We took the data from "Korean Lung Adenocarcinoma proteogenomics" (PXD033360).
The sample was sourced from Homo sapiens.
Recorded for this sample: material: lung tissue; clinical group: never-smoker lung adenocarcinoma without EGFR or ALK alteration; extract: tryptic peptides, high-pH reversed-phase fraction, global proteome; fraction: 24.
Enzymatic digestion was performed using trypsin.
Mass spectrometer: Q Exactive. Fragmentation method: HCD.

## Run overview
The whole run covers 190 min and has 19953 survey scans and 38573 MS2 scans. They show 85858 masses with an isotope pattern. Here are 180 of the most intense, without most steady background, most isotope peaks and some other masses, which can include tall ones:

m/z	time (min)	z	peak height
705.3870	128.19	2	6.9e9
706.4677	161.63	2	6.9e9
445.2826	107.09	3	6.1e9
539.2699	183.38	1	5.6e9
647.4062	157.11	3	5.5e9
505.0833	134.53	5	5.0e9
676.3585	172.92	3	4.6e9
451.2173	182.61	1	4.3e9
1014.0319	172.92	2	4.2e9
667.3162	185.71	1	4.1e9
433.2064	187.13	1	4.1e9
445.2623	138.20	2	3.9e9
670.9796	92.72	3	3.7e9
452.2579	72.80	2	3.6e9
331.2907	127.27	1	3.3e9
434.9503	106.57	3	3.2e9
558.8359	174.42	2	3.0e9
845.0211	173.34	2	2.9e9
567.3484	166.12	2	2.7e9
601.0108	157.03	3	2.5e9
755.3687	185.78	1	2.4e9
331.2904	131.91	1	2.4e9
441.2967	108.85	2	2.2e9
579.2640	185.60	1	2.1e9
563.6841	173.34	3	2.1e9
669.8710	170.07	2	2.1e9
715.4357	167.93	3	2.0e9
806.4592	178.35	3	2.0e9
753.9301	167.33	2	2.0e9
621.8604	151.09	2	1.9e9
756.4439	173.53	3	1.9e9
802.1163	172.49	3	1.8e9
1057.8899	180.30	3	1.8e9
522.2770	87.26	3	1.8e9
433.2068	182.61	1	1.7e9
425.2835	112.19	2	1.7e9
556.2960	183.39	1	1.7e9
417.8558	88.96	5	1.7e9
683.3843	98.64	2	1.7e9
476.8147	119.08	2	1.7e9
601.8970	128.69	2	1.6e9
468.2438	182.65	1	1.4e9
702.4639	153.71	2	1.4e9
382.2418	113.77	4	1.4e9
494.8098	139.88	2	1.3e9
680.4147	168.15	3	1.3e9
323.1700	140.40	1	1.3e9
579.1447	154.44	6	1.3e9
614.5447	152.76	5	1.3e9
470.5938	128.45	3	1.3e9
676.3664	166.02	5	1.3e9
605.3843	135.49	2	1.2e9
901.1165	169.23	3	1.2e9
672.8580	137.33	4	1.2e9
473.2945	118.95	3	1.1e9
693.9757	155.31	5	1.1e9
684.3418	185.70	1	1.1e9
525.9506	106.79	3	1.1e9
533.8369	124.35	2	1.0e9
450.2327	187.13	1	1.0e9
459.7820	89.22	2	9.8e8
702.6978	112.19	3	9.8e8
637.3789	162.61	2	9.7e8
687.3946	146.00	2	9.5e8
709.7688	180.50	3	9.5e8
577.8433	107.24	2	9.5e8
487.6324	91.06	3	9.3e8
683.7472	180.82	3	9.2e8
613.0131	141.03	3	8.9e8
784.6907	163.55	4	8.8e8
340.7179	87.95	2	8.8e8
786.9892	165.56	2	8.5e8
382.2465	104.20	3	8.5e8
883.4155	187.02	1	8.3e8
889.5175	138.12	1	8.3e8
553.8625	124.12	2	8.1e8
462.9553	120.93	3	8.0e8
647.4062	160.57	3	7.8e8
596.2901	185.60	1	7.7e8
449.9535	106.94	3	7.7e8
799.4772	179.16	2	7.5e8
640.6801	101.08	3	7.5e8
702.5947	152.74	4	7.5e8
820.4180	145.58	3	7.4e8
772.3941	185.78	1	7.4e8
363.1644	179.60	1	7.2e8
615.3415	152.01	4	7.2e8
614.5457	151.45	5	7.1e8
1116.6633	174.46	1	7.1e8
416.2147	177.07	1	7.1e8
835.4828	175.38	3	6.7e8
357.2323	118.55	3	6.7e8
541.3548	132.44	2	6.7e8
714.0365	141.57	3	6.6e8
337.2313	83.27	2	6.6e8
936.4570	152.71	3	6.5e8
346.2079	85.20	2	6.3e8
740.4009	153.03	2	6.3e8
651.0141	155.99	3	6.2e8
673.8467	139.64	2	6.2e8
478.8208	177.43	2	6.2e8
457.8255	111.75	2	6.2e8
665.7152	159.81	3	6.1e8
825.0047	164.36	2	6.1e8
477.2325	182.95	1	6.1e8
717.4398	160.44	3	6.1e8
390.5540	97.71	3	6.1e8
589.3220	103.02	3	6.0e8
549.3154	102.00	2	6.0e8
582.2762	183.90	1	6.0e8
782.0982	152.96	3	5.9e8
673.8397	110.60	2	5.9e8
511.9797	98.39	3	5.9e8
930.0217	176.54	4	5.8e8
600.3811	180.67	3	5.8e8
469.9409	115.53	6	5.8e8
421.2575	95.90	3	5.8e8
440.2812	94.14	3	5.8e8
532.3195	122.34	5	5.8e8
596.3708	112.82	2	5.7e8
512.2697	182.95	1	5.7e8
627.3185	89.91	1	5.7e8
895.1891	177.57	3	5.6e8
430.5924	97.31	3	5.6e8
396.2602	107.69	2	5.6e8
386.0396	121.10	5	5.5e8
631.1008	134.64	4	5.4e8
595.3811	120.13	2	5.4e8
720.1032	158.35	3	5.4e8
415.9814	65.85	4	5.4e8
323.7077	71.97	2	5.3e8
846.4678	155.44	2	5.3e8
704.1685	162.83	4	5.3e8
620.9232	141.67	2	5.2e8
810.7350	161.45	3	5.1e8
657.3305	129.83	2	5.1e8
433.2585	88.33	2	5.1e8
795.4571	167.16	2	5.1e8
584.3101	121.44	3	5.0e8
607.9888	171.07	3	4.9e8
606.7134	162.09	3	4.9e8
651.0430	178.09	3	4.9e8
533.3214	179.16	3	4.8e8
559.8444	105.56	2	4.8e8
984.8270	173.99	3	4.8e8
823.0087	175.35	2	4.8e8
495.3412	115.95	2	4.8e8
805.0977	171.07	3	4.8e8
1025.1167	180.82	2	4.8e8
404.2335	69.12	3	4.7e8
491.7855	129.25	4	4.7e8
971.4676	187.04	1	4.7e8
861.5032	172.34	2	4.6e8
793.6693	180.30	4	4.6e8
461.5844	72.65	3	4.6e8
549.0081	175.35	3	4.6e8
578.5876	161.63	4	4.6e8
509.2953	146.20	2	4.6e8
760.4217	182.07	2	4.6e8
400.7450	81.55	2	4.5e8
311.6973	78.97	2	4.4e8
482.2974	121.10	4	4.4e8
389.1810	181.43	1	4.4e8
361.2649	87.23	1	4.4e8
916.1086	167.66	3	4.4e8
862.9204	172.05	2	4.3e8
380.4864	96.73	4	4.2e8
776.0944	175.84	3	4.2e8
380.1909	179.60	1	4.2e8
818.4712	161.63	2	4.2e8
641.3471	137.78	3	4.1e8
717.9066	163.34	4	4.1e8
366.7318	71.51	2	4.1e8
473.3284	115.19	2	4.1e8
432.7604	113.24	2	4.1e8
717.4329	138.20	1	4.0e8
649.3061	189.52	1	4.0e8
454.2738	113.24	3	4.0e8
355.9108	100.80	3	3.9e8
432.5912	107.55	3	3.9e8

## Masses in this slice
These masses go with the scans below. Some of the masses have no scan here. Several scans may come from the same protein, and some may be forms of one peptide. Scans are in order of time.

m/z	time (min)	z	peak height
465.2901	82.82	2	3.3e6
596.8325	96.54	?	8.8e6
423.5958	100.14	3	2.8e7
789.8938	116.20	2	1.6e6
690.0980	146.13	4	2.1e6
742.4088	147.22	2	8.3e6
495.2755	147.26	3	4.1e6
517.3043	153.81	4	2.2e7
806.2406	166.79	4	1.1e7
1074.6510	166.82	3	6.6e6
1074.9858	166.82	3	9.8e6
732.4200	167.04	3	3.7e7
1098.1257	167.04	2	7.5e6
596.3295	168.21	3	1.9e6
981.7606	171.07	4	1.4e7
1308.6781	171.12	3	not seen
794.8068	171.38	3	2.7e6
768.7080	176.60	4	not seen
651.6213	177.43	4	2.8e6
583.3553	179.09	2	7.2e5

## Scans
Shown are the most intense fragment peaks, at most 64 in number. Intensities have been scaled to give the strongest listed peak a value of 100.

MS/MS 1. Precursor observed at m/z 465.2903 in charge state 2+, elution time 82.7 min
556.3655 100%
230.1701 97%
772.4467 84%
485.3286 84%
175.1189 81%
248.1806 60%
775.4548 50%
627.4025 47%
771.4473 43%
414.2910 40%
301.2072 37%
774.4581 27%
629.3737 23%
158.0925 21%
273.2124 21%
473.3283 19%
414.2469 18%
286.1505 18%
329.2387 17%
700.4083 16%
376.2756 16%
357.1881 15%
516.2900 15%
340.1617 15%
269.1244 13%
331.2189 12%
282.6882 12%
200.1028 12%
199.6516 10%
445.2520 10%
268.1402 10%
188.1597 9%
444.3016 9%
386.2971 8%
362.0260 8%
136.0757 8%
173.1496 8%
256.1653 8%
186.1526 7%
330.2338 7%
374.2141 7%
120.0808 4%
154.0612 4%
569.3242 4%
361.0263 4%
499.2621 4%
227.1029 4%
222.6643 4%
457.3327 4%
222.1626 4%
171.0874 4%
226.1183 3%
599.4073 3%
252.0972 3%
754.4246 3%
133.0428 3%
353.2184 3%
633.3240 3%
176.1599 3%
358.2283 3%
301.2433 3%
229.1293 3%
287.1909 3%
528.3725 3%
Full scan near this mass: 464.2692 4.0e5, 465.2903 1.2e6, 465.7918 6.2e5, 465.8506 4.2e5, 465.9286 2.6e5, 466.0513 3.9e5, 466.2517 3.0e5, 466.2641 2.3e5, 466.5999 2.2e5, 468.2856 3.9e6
Assignment: [TMT6plex]-ALAAAQR
Confidence: 95%
Protein: Epithelial splicing regulatory protein 2 (ESRP2, Q9H6T0)
Assigned peaks:
556.3655  b4
230.1701  tag ion
485.3286  b3
175.1189  y1
627.4025  b5
414.2910  b2
301.2072  b1
629.3737  y6
158.0925  y1-NH3
273.2124  a1
286.1505  y2-NH3
357.1881  y3-NH3
516.2900  y5
200.1028  int AQ
445.2520  y4
386.2971  a2
256.1653  int LAA
374.2141  y3
499.2621  y5-NH3
457.3327  a3
599.4073  a5
528.3725  a4

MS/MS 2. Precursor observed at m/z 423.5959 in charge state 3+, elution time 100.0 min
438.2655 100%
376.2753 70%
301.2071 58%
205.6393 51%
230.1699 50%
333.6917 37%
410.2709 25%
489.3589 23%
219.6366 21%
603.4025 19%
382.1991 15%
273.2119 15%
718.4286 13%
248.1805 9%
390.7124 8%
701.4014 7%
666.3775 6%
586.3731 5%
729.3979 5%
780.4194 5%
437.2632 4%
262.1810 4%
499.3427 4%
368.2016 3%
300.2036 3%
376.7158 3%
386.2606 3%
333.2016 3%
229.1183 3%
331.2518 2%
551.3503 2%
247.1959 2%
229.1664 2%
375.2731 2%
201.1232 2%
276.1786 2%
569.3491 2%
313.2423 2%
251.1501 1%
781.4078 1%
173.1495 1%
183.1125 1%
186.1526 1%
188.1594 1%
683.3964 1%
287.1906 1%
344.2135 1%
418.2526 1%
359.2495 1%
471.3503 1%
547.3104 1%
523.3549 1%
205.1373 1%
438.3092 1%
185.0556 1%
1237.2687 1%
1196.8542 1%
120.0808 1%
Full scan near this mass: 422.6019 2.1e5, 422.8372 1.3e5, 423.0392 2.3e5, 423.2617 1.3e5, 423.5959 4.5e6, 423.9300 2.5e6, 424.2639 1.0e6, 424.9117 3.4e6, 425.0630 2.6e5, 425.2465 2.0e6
Assignment: [TMT6plex]-AHINDLK[TMT6plex]
Confidence: 75%
Assigned peaks:
438.2655  b2
376.2753  y1
301.2071  b1
230.1699  tag ion
410.2709  a2
489.3589  y2
219.6366  b2²⁺
382.1991  b5-NH3²⁺
273.2119  a1
718.4286  y4
390.7124  b5²⁺
701.4014  y4-NH3
586.3731  y3-H2O
780.4194  b5
333.2016  b4²⁺
229.1183  int DL
551.3503  b3
201.1232  int DL-CO
276.1786  b3²⁺
251.1501  int HI
359.2495  y1-NH3
471.3503  y2-H2O
523.3549  a3

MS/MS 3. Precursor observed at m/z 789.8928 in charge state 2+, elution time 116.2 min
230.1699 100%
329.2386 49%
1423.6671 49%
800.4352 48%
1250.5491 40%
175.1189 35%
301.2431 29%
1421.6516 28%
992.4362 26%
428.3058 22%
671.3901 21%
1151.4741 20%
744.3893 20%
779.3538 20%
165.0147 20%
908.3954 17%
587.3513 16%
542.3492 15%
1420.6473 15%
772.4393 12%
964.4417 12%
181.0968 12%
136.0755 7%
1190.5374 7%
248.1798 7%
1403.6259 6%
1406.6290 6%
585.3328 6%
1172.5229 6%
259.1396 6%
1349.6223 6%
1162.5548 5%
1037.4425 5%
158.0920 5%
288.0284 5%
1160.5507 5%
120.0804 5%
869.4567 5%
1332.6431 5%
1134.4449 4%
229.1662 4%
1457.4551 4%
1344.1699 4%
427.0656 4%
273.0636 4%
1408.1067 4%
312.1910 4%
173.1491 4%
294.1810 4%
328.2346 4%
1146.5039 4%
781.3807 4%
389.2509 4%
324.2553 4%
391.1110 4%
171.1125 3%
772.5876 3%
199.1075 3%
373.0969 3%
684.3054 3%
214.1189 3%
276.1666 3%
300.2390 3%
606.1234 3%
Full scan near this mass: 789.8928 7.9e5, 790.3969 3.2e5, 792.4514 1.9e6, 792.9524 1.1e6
Assignment: [TMT6plex]-VVNEM[Oxidation]C[Carbamidomethyl]PN[Deamidated]ITR
Confidence: 85%
Alternatives: [TMT6plex]-VVNEMC[Carbamidomethyl]P[Oxidation]N[Deamidated]ITR (prob. 10%)
Protein: Inactive carboxypeptidase-like protein X2 (CPXM2, Q8N436)
Assigned peaks (first sequence):
230.1699  tag ion
329.2386  b1
1250.5491  y10
175.1189  y1
301.2431  a1
428.3058  b2
671.3901  b4
1151.4741  y9
908.3954  y7
542.3492  b3
1190.5374  b8
1172.5229  b8-H2O
259.1396  y2-NH3
1037.4425  y8
158.0920  y1-NH3
1134.4449  y9-NH3
781.3807  p-NH3²⁺
389.2509  y3
276.1666  y2

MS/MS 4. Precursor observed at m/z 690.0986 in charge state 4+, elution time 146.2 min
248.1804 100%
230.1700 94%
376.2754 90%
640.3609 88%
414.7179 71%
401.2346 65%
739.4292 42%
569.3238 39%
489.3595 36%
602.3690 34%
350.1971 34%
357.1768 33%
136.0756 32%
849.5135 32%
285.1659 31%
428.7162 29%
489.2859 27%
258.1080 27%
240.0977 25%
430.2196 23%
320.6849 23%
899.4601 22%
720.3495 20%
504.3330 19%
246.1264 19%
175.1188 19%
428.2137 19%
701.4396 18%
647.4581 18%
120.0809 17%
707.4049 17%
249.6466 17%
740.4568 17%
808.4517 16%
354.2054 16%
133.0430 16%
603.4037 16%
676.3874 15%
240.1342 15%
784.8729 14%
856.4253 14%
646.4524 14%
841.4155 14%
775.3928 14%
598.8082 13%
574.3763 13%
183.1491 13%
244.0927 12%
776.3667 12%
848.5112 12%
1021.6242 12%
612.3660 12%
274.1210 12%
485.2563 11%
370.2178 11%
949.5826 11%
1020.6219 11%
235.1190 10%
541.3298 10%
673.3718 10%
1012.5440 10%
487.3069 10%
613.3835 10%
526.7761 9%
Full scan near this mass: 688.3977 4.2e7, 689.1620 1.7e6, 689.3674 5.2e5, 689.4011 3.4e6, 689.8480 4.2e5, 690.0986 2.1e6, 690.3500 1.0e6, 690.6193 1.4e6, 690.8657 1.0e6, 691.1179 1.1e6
Assignment: [TMT6plex]-GNPAAVC[Carbamidomethyl]LLENELDEDM[Oxidation]HQK[TMT6plex]
Confidence: 90%
Protein: Phenazine biosynthesis-like domain-containing protein (PBLD, P30039)
Assigned peaks:
230.1700  tag ion
376.2754  y1
640.3609  b5
401.2346  b2
739.4292  b6
569.3238  b4
357.1768  int LEN
899.4601  b7
504.3330  y2
133.0430  imm(C(cam))
240.1342  int PAA
612.3660  a5
541.3298  a4
1012.5440  b8
487.3069  y2-NH3

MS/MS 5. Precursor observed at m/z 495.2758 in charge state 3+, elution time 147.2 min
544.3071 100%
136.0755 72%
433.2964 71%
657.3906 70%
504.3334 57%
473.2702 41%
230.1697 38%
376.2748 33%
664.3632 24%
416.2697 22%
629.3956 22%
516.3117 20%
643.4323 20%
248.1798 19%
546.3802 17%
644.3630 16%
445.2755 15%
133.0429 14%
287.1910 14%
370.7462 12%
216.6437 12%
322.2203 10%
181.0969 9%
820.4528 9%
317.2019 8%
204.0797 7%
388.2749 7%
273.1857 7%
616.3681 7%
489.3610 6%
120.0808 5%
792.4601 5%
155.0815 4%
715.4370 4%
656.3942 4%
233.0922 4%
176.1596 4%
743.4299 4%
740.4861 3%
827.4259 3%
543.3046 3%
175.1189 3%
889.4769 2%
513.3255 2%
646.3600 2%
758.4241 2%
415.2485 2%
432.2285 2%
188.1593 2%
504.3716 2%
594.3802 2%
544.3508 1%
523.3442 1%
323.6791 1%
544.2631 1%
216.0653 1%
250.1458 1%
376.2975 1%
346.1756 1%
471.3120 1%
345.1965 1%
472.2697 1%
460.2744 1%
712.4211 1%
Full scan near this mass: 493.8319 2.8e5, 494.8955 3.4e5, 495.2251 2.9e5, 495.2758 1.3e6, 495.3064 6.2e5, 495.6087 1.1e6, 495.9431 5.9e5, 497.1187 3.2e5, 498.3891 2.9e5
Assignment: [TMT6plex]-GWALYC[Carbamidomethyl]AGK[TMT6plex]
Confidence: 99%
Protein: Sepiapterin reductase (SPR, P35270)
Assigned peaks:
544.3071  b3
136.0755  imm(Y)
433.2964  y2
657.3906  b4
504.3334  y3
473.2702  b2
230.1697  tag ion
376.2748  y1
664.3632  y4
416.2697  y2-NH3
629.3956  a4
516.3117  a3
445.2755  a2
133.0429  imm(C(cam))
287.1910  b1
820.4528  b5
792.4601  a5
827.4259  y5

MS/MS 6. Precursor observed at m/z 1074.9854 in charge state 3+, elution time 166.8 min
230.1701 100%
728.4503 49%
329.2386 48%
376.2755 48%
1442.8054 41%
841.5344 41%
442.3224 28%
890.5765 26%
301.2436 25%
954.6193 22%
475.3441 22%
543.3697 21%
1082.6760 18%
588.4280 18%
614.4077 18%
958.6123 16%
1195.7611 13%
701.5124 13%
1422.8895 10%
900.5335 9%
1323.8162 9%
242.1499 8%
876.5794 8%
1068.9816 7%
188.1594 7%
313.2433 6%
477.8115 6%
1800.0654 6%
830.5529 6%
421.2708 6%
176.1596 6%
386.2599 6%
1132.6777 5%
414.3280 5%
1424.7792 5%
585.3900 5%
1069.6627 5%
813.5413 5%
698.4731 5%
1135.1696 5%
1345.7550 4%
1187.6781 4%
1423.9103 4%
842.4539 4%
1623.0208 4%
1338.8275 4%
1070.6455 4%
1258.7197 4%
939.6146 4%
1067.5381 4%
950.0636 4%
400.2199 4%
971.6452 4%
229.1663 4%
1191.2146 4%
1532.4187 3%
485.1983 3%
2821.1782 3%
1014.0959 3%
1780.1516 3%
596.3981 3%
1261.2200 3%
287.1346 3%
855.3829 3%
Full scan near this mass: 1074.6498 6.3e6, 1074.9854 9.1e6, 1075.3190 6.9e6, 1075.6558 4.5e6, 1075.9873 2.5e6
Assignment: [TMT6plex]-VITANILQLQVK[TMT6plex]PSANDQELLVK[TMT6plex] at M+1
Confidence: 99%
Protein: BPI fold-containing family B member 1 (BPIFB1, Q8TDL5)
Assigned peaks:
230.1701  tag ion
728.4503  b5
329.2386  b1
376.2755  y1
1442.8054  y11
841.5344  b6
442.3224  b2
890.5765  b12²⁺
301.2436  a1
954.6193  b7
475.3441  y2
543.3697  b3
1082.6760  b8
588.4280  y3
614.4077  b4
958.6123  y6
1195.7611  b9
701.5124  y4
1422.8895  b11
900.5335  y12²⁺
1323.8162  b10
242.1499  int LQ
1068.9816  p-NH3³⁺
1800.0654  y12
830.5529  y5
1132.6777  b17²⁺
414.3280  a2
585.3900  int QVK[TMT6plex]
813.5413  a6
698.4731  int LQVK[TMT6plex]
1345.7550  y10
1187.6781  y8
1070.6455  y15²⁺
1258.7197  y9
950.0636  y13²⁺
400.2199  int ITAN
1191.2146  y17²⁺
485.1983  int PSAND
1014.0959  y14²⁺
1780.1516  b12
596.3981  b4-H2O
1261.2200  b19²⁺
287.1346  int TAN

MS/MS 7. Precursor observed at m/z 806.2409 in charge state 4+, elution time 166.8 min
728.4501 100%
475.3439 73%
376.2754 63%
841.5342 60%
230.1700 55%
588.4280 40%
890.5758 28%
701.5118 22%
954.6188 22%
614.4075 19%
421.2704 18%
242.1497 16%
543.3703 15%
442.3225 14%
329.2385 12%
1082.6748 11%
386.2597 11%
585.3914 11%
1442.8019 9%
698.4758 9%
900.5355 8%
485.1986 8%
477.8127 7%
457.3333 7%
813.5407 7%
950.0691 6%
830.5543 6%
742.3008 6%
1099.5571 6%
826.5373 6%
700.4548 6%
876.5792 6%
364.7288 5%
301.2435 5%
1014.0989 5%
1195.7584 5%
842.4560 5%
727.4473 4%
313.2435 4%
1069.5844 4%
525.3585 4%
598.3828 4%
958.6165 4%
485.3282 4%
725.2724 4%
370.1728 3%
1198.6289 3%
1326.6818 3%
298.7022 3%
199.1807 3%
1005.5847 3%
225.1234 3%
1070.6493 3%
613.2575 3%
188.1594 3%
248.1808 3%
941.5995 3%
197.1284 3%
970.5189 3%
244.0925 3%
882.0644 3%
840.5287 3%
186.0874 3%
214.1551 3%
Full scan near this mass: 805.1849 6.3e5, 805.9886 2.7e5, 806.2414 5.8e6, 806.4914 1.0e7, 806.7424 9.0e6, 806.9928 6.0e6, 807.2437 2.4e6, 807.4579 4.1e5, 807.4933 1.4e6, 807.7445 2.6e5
Assignment: [TMT6plex]-VITANILQLQVK[TMT6plex]PSANDQELLVK[TMT6plex]
Confidence: 99%
Protein: BPI fold-containing family B member 1 (BPIFB1, Q8TDL5)
Assigned peaks:
728.4501  b5
475.3439  y2
376.2754  y1
841.5342  b6
230.1700  tag ion
588.4280  y3
890.5758  b12²⁺
701.5118  y4
954.6188  b7
614.4075  b4
242.1497  int LQ
543.3703  b3
442.3225  b2
329.2385  b1
1082.6748  b8
585.3914  int QVK[TMT6plex]
1442.8019  y11
698.4758  int LQVK[TMT6plex]
900.5355  y12²⁺
485.1986  int PSAND
457.3333  y2-H2O
813.5407  a6
950.0691  y13²⁺
830.5543  y5
700.4548  a5
301.2435  a1
1014.0989  y14²⁺
1195.7584  b9
525.3585  b3-H2O
958.6165  y6
370.1728  int PSAN
1005.5847  y14-NH3²⁺
1070.6493  y15²⁺
613.2575  int PSANDQ
244.0925  int DQ
882.0644  b12-NH3²⁺
186.0874  int AN
214.1551  int LQ-CO

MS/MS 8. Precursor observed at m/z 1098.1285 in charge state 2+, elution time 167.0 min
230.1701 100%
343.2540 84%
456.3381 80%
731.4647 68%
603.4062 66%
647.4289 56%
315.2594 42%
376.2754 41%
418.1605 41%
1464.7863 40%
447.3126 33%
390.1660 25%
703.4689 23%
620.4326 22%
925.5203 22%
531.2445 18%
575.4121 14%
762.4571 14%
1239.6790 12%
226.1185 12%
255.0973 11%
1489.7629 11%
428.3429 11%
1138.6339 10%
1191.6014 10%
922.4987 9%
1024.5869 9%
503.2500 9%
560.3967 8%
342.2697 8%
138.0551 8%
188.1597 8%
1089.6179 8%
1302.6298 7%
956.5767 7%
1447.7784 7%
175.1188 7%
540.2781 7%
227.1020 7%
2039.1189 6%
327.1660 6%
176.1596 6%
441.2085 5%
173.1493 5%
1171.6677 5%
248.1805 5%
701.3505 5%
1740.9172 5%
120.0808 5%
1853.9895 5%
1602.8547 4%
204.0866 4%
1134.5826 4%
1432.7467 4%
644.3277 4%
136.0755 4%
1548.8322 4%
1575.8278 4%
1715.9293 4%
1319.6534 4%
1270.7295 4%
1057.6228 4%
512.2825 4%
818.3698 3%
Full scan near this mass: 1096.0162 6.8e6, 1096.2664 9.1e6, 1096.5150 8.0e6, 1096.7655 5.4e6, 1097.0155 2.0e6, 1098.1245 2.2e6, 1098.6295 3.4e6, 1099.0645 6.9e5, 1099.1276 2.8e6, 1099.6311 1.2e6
Assignment: [TMT6plex]-ILFQPQTNVYDSLAK[TMT6plex]
Confidence: 99%
Protein: Protein transport protein Sec24D (SEC24D, O94855)
Assigned peaks:
230.1701  tag ion
343.2540  b1
456.3381  b2
731.4647  b4
603.4062  b3
647.4289  y4
315.2594  a1
376.2754  y1
1464.7863  y11
447.3126  y2
703.4689  a4
925.5203  y6
575.4121  a3
762.4571  y5
1239.6790  y9
226.1185  int QP
428.3429  a2
1138.6339  y8
1024.5869  y7
560.3967  y3
1089.6179  p-NH3²⁺
956.5767  b6
540.2781  int PQTNV
327.1660  int PQT
441.2085  int PQTN
1171.6677  b8
120.0808  imm(F)
136.0755  imm(Y)
1548.8322  b11
1575.8278  y12-NH3
1270.7295  b9
1057.6228  b7

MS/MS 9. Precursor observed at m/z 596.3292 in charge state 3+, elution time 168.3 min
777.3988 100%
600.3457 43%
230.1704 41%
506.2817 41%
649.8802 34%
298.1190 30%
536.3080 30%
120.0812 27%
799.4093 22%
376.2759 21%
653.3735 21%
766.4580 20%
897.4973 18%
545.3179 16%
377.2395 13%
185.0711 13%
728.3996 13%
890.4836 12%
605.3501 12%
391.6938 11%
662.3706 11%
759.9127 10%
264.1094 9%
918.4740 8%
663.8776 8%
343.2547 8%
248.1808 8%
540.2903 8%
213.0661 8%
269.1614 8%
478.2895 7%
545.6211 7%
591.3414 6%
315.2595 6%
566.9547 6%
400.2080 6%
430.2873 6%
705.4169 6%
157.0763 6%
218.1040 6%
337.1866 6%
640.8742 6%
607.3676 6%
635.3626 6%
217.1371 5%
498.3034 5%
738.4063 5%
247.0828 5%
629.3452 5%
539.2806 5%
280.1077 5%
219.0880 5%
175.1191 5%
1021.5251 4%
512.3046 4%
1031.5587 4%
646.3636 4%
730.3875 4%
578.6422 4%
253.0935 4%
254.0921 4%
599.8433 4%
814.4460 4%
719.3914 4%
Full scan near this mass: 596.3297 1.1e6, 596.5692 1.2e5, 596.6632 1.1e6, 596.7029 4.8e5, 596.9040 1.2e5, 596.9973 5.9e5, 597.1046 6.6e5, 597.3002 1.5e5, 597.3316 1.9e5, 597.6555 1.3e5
Assignment: [TMT6plex]-FEVGDIMLIRDHI
Confidence: 99%
Protein: Purine nucleoside phosphorylase (PNP, P00491)
Assigned peaks:
777.3988  b5
230.1704  tag ion
506.2817  b2
120.0812  imm(F)
653.3735  y5
766.4580  y6
897.4973  y7
377.2395  b1
890.4836  b6
605.3501  b3
662.3706  b4
759.9127  b11²⁺
540.2903  y4
269.1614  y2
478.2895  a2
635.3626  y5-H2O
498.3034  int LIRD
1021.5251  b7

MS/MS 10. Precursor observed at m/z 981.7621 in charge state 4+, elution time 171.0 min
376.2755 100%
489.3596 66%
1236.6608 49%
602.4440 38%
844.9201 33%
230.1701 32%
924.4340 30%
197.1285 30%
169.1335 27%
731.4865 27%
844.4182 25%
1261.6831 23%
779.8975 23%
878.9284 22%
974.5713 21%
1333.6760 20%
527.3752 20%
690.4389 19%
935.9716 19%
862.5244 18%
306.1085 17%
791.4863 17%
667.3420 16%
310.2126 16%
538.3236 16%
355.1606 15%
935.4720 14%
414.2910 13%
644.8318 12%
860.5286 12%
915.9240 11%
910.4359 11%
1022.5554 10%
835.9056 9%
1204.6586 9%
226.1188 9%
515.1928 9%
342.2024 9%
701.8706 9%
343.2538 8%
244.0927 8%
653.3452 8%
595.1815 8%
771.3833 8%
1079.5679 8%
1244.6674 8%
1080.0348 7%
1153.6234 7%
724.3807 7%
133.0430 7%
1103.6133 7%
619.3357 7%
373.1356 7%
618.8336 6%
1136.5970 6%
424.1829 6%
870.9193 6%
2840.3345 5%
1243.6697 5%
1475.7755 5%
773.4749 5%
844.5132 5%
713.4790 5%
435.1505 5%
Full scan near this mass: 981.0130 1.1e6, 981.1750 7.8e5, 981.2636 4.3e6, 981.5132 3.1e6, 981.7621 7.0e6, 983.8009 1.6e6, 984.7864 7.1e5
Assignment: [TMT6plex]-LALYTAC[Carbamidomethyl]GGM[Oxidation]NPQEC[Carbamidomethyl]LPVILDVGTENEELLK[TMT6plex] at M+2
Confidence: 70%
Alternatives: [TMT6plex]-LALYTAC[Carbamidomethyl]GGMNP[Oxidation]QEC[Carbamidomethyl]LPVILDVGTENEELLK[TMT6plex] at M+2 (prob. 10%); [TMT6plex]-LALYTAC[Carbamidomethyl]GGMNPQEC[Carbamidomethyl]LP[Oxidation]VILDVGTENEELLK[TMT6plex] at M+2 (prob. 10%)
Protein: NADP-dependent malic enzyme (ME1, P48163)
Assigned peaks (first sequence):
376.2755  y1
489.3596  y2
602.4440  y3
230.1701  tag ion
197.1285  int PV
169.1335  int PV-CO
731.4865  y4
1261.6831  y9
974.5713  y6
1333.6760  b11-CH4SO
527.3752  b3
690.4389  b4
862.5244  b6
791.4863  b5
310.2126  int LPV
538.3236  int PVILD
355.1606  int PQE
414.2910  b2
860.5286  y5
1022.5554  b7
1204.6586  y8
226.1188  int PQ
515.1928  int PQEC[Carbamidomethyl]
342.2024  int ILD
343.2538  b1
244.0927  int EN
1079.5679  b8
1244.6674  y9-NH3
133.0430  imm(C(cam))
1103.6133  y7
373.1356  int ENE
1136.5970  b9
1243.6697  y9-H2O
1475.7755  y11
773.4749  b5-H2O
844.5132  b6-H2O
713.4790  y4-H2O

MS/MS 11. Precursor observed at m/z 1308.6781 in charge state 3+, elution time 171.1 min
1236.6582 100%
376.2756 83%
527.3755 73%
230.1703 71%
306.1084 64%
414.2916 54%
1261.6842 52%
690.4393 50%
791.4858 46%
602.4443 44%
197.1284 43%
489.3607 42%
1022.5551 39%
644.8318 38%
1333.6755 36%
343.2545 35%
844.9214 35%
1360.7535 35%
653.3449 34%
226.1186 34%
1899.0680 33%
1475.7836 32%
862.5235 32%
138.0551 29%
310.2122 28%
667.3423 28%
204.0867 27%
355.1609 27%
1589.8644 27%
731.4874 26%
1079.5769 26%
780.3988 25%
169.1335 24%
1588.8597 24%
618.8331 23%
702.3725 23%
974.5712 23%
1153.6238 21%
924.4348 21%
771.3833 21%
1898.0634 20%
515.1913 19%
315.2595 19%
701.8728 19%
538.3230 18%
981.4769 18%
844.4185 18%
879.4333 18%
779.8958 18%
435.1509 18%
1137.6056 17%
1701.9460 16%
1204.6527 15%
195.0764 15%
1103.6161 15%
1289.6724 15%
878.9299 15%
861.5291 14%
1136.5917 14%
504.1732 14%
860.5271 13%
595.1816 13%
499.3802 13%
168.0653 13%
Assignment: [TMT6plex]-LALYTAC[Carbamidomethyl]GGM[Oxidation]NPQEC[Carbamidomethyl]LPVILDVGTENEELLK[TMT6plex] at M+2
Confidence: 80%
Alternatives: [TMT6plex]-LALYTAC[Carbamidomethyl]GGMNP[Oxidation]QEC[Carbamidomethyl]LPVILDVGTENEELLK[TMT6plex] at M+2 (prob. 10%)
Protein: NADP-dependent malic enzyme (ME1, P48163)
Assigned peaks (first sequence):
376.2756  y1
527.3755  b3
230.1703  tag ion
414.2916  b2
1261.6842  y9
690.4393  b4
791.4858  b5
602.4443  y3
197.1284  int PV
489.3607  y2
1022.5551  b7
1333.6755  b11-CH4SO
343.2545  b1
1360.7535  y10
226.1186  int PQ
1899.0680  y15 13C
1475.7836  y11
862.5235  b6
310.2122  int LPV
355.1609  int PQE
1589.8644  y12 13C
731.4874  y4
1079.5769  b8
169.1335  int PV-CO
1588.8597  y12
974.5712  y6
1898.0634  y15
515.1913  int PQEC[Carbamidomethyl]
315.2595  a1
538.3230  int PVILD
1701.9460  y13
1204.6527  y8
1103.6161  y7
861.5291  y5 13C
1136.5917  b9
860.5271  y5
499.3802  a3

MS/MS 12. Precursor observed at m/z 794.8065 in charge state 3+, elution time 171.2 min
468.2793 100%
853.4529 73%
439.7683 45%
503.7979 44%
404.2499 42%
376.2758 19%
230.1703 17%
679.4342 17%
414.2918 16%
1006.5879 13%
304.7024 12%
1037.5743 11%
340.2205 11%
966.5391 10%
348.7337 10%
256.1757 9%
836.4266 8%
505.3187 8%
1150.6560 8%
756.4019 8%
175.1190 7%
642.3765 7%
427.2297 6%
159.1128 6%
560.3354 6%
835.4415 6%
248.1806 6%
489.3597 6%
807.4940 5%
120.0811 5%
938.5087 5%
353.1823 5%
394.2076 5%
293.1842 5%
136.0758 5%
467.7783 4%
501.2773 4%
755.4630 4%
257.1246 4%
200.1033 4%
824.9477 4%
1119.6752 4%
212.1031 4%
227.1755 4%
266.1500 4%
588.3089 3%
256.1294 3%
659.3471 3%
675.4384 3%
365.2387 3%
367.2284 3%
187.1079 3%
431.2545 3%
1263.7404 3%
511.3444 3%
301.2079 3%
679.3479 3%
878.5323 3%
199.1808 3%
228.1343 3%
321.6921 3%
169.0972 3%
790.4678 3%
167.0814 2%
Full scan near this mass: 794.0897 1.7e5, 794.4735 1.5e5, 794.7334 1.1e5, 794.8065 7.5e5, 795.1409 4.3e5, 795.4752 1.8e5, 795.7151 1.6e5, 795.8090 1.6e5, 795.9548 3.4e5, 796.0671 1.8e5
Assignment: [TMT6plex]-ALPPAQAGALLLALPPASPSAAR
Confidence: 99%
Protein: Immunity-related GTPase family Q protein (IRGQ, Q8WZA9)
Assigned peaks:
853.4529  y9
230.1703  tag ion
679.4342  b5
414.2918  b2
1006.5879  b9
1037.5743  y11
966.5391  y10
836.4266  y9-NH3
1150.6560  y12
756.4019  y8
175.1190  y1
427.2297  y9²⁺
835.4415  y9-H2O
807.4940  b6
353.1823  int PPAS
394.2076  int PPAQ
501.2773  y5
257.1246  int QAG
200.1033  int AGA
1119.6752  b10
266.1500  int PPA
588.3089  y6
256.1294  int PAS
659.3471  y7
1263.7404  y13
511.3444  b3
301.2079  b1
878.5323  b7
790.4678  b6-NH3

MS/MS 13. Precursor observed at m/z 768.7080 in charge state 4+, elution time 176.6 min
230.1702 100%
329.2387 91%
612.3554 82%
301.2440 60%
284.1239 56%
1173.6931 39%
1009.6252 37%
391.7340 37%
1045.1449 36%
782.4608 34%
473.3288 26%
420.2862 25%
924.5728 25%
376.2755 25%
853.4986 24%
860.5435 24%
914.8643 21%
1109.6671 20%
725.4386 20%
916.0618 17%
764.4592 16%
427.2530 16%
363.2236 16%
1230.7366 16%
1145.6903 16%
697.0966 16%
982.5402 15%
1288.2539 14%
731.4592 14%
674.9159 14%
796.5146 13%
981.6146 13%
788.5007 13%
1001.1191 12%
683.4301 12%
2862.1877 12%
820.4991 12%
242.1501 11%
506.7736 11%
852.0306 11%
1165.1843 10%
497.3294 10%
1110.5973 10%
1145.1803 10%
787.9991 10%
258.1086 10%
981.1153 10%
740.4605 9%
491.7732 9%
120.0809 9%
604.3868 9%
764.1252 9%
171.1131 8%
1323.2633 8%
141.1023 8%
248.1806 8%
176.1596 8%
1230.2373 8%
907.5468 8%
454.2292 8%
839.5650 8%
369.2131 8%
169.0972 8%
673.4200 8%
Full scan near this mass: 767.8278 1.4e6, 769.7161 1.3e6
Assignment: [TMT6plex]-VPADLGAEAGLQQLLGALRELPRPK[TMT6plex] at M+1
Confidence: 99%
Protein: Sepiapterin reductase (SPR, P35270)
Assigned peaks:
230.1702  tag ion
329.2387  b1
612.3554  b4
301.2440  a1
284.1239  int PAD
1173.6931  y20²⁺
1009.6252  y16²⁺
1045.1449  y17²⁺
782.4608  b6
473.3288  y2
420.2862  y5²⁺
924.5728  y14²⁺
376.2755  y1
853.4986  b7
860.5435  y13²⁺
914.8643  y24³⁺
1109.6671  y18²⁺
725.4386  b5
916.0618  y14-NH3²⁺
1230.7366  y21²⁺ 13C
1145.6903  y19²⁺ 13C
697.0966  y17³⁺
982.5402  b8
731.4592  y11-NH3²⁺
674.9159  y10-NH3²⁺
796.5146  y12²⁺
981.6146  y15²⁺ 13C
788.5007  y12-NH3²⁺ 13C
1001.1191  y16-NH3²⁺
683.4301  y10²⁺
820.4991  y21³⁺
242.1501  int LQ
852.0306  y13-NH3²⁺
1165.1843  y20-NH3²⁺
497.3294  b3
1110.5973  b10
1145.1803  y19²⁺
787.9991  y12-NH3²⁺
258.1086  int GAE
981.1153  y15²⁺
171.1131  int LG
1323.2633  y23²⁺
141.1023  int PA-CO
1230.2373  y21²⁺
454.2292  int PADLG
839.5650  y5
169.0972  int PA
673.4200  y16³⁺

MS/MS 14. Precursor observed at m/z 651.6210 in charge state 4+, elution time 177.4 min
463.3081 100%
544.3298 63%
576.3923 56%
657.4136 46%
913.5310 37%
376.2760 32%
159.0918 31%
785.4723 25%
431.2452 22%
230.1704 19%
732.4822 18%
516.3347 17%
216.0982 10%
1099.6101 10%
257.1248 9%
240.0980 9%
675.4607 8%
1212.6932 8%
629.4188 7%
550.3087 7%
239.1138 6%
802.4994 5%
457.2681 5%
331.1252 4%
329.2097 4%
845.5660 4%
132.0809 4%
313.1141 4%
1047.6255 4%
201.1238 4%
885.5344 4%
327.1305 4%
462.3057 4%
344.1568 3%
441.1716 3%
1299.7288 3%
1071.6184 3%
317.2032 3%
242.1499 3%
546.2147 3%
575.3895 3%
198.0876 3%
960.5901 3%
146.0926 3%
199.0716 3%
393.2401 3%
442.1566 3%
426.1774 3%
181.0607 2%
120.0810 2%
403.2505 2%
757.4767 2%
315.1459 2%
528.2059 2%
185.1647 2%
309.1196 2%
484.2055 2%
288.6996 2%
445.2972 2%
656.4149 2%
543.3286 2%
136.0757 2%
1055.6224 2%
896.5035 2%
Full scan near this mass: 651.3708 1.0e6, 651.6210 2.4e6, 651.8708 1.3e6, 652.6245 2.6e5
Assignment: [TMT6plex]-SNLIQQWLSQQSDLGVISK[TMT6plex] at M+1
Confidence: 98%
Protein: CD109 antigen (CD109, Q6YHK3)
Assigned peaks:
463.3081  y2
544.3298  b3
576.3923  y3
657.4136  b4
913.5310  b6
376.2760  y1
159.0918  imm(W)
785.4723  b5
431.2452  b2
230.1704  tag ion
732.4822  y5
516.3347  a3
216.0982  int SQ
1099.6101  b7
257.1248  int QQ
675.4607  y4
1212.6932  b8
629.4188  a4
331.1252  int QSD
845.5660  y6
313.1141  int QSD-H2O
1047.6255  y8
201.1238  int LS
885.5344  a6
344.1568  int SQQ
1299.7288  b9
1071.6184  a7
317.2032  b1
242.1499  int IQ
198.0876  int SQ-H2O
960.5901  y7
403.2505  a2
757.4767  a5
315.1459  int QW
288.6996  y3²⁺
445.2972  y2-H2O
896.5035  b6-NH3

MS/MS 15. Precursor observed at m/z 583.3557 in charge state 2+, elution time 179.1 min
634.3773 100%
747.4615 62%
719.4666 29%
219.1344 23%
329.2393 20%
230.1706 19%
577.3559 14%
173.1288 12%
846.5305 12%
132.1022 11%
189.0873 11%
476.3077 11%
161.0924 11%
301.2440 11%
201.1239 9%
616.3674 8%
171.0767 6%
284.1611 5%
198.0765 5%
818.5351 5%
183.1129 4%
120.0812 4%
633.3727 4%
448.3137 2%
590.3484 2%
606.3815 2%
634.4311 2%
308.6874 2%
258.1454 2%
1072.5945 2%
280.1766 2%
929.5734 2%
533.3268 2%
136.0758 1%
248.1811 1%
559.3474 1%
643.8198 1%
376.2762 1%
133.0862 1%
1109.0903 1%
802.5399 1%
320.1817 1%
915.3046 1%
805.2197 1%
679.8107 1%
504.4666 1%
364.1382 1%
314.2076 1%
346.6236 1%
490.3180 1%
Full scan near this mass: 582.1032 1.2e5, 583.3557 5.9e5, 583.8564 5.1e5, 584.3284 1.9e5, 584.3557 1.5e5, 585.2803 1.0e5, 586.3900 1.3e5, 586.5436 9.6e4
Assignment: [TMT6plex]-VFTGIVTSL
Confidence: 99%
Protein: Cell cycle and apoptosis regulator protein 2 (CCAR2, Q8N163)
Assigned peaks:
634.3773  b4
747.4615  b5
719.4666  a5
219.1344  y2
329.2393  b1
230.1706  tag ion
577.3559  b3
846.5305  b6
132.1022  y1
189.0873  int TS
476.3077  b2
161.0924  int TS-CO
301.2440  a1
201.1239  y2-H2O
616.3674  b4-H2O
171.0767  int TS-H2O
818.5351  a6
120.0812  imm(F)
448.3137  a2
606.3815  a4
929.5734  b7-H2O
559.3474  b3-H2O
320.1817  y3
314.2076  int IVT

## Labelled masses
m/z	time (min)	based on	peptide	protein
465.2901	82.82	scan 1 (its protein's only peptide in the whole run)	[TMT6plex]-ALAAAQR	ESRP2 (rests on one peptide)
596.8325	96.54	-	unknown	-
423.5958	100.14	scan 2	[TMT6plex]-AHINDLK[TMT6plex] (uncertain)	-
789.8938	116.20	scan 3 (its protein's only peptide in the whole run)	[TMT6plex]-VVNEM[Oxidation]C[Carbamidomethyl]PN[Deamidated]ITR (site uncertain)	CPXM2 (rests on one peptide)
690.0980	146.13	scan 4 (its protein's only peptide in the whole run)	[TMT6plex]-GNPAAVC[Carbamidomethyl]LLENELDEDM[Oxidation]HQK[TMT6plex]	PBLD (rests on one peptide)
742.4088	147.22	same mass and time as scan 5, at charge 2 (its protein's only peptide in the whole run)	[TMT6plex]-GWALYC[Carbamidomethyl]AGK[TMT6plex]	SPR (rests on one peptide)
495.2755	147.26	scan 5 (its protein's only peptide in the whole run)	[TMT6plex]-GWALYC[Carbamidomethyl]AGK[TMT6plex]	SPR (rests on one peptide)
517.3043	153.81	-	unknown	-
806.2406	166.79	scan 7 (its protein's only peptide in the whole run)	[TMT6plex]-VITANILQLQVK[TMT6plex]PSANDQELLVK[TMT6plex]	BPIFB1 (rests on one peptide)
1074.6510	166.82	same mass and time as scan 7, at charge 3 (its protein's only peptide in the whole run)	[TMT6plex]-VITANILQLQVK[TMT6plex]PSANDQELLVK[TMT6plex]	BPIFB1 (rests on one peptide)
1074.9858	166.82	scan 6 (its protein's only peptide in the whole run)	[TMT6plex]-VITANILQLQVK[TMT6plex]PSANDQELLVK[TMT6plex] at M+1	BPIFB1 (rests on one peptide)
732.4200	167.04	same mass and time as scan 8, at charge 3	[TMT6plex]-ILFQPQTNVYDSLAK[TMT6plex]	SEC24D
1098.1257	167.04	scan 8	[TMT6plex]-ILFQPQTNVYDSLAK[TMT6plex]	SEC24D
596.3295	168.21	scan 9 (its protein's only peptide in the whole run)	[TMT6plex]-FEVGDIMLIRDHI	PNP (rests on one peptide)
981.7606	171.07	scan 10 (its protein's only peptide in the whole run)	[TMT6plex]-LALYTAC[Carbamidomethyl]GGM[Oxidation]NPQEC[Carbamidomethyl]LPVILDVGTENEELLK[TMT6plex] at M+2 (site uncertain)	ME1 (rests on one peptide)
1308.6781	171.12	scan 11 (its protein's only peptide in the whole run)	[TMT6plex]-LALYTAC[Carbamidomethyl]GGM[Oxidation]NPQEC[Carbamidomethyl]LPVILDVGTENEELLK[TMT6plex] at M+2 (site uncertain)	ME1 (rests on one peptide)
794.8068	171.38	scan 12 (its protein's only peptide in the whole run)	[TMT6plex]-ALPPAQAGALLLALPPASPSAAR	IRGQ (rests on one peptide)
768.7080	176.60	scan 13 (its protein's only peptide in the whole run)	[TMT6plex]-VPADLGAEAGLQQLLGALRELPRPK[TMT6plex] at M+1	SPR (rests on one peptide)
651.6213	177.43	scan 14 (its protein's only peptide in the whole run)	[TMT6plex]-SNLIQQWLSQQSDLGVISK[TMT6plex] at M+1	CD109 (rests on one peptide)
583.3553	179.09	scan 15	[TMT6plex]-VFTGIVTSL	CCAR2

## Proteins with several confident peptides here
- Scans 5 and 13: 2 peptides of Sepiapterin reductase (SPR, P35270). These scans cover residues 66-90 and 166-174 of its 261 residues.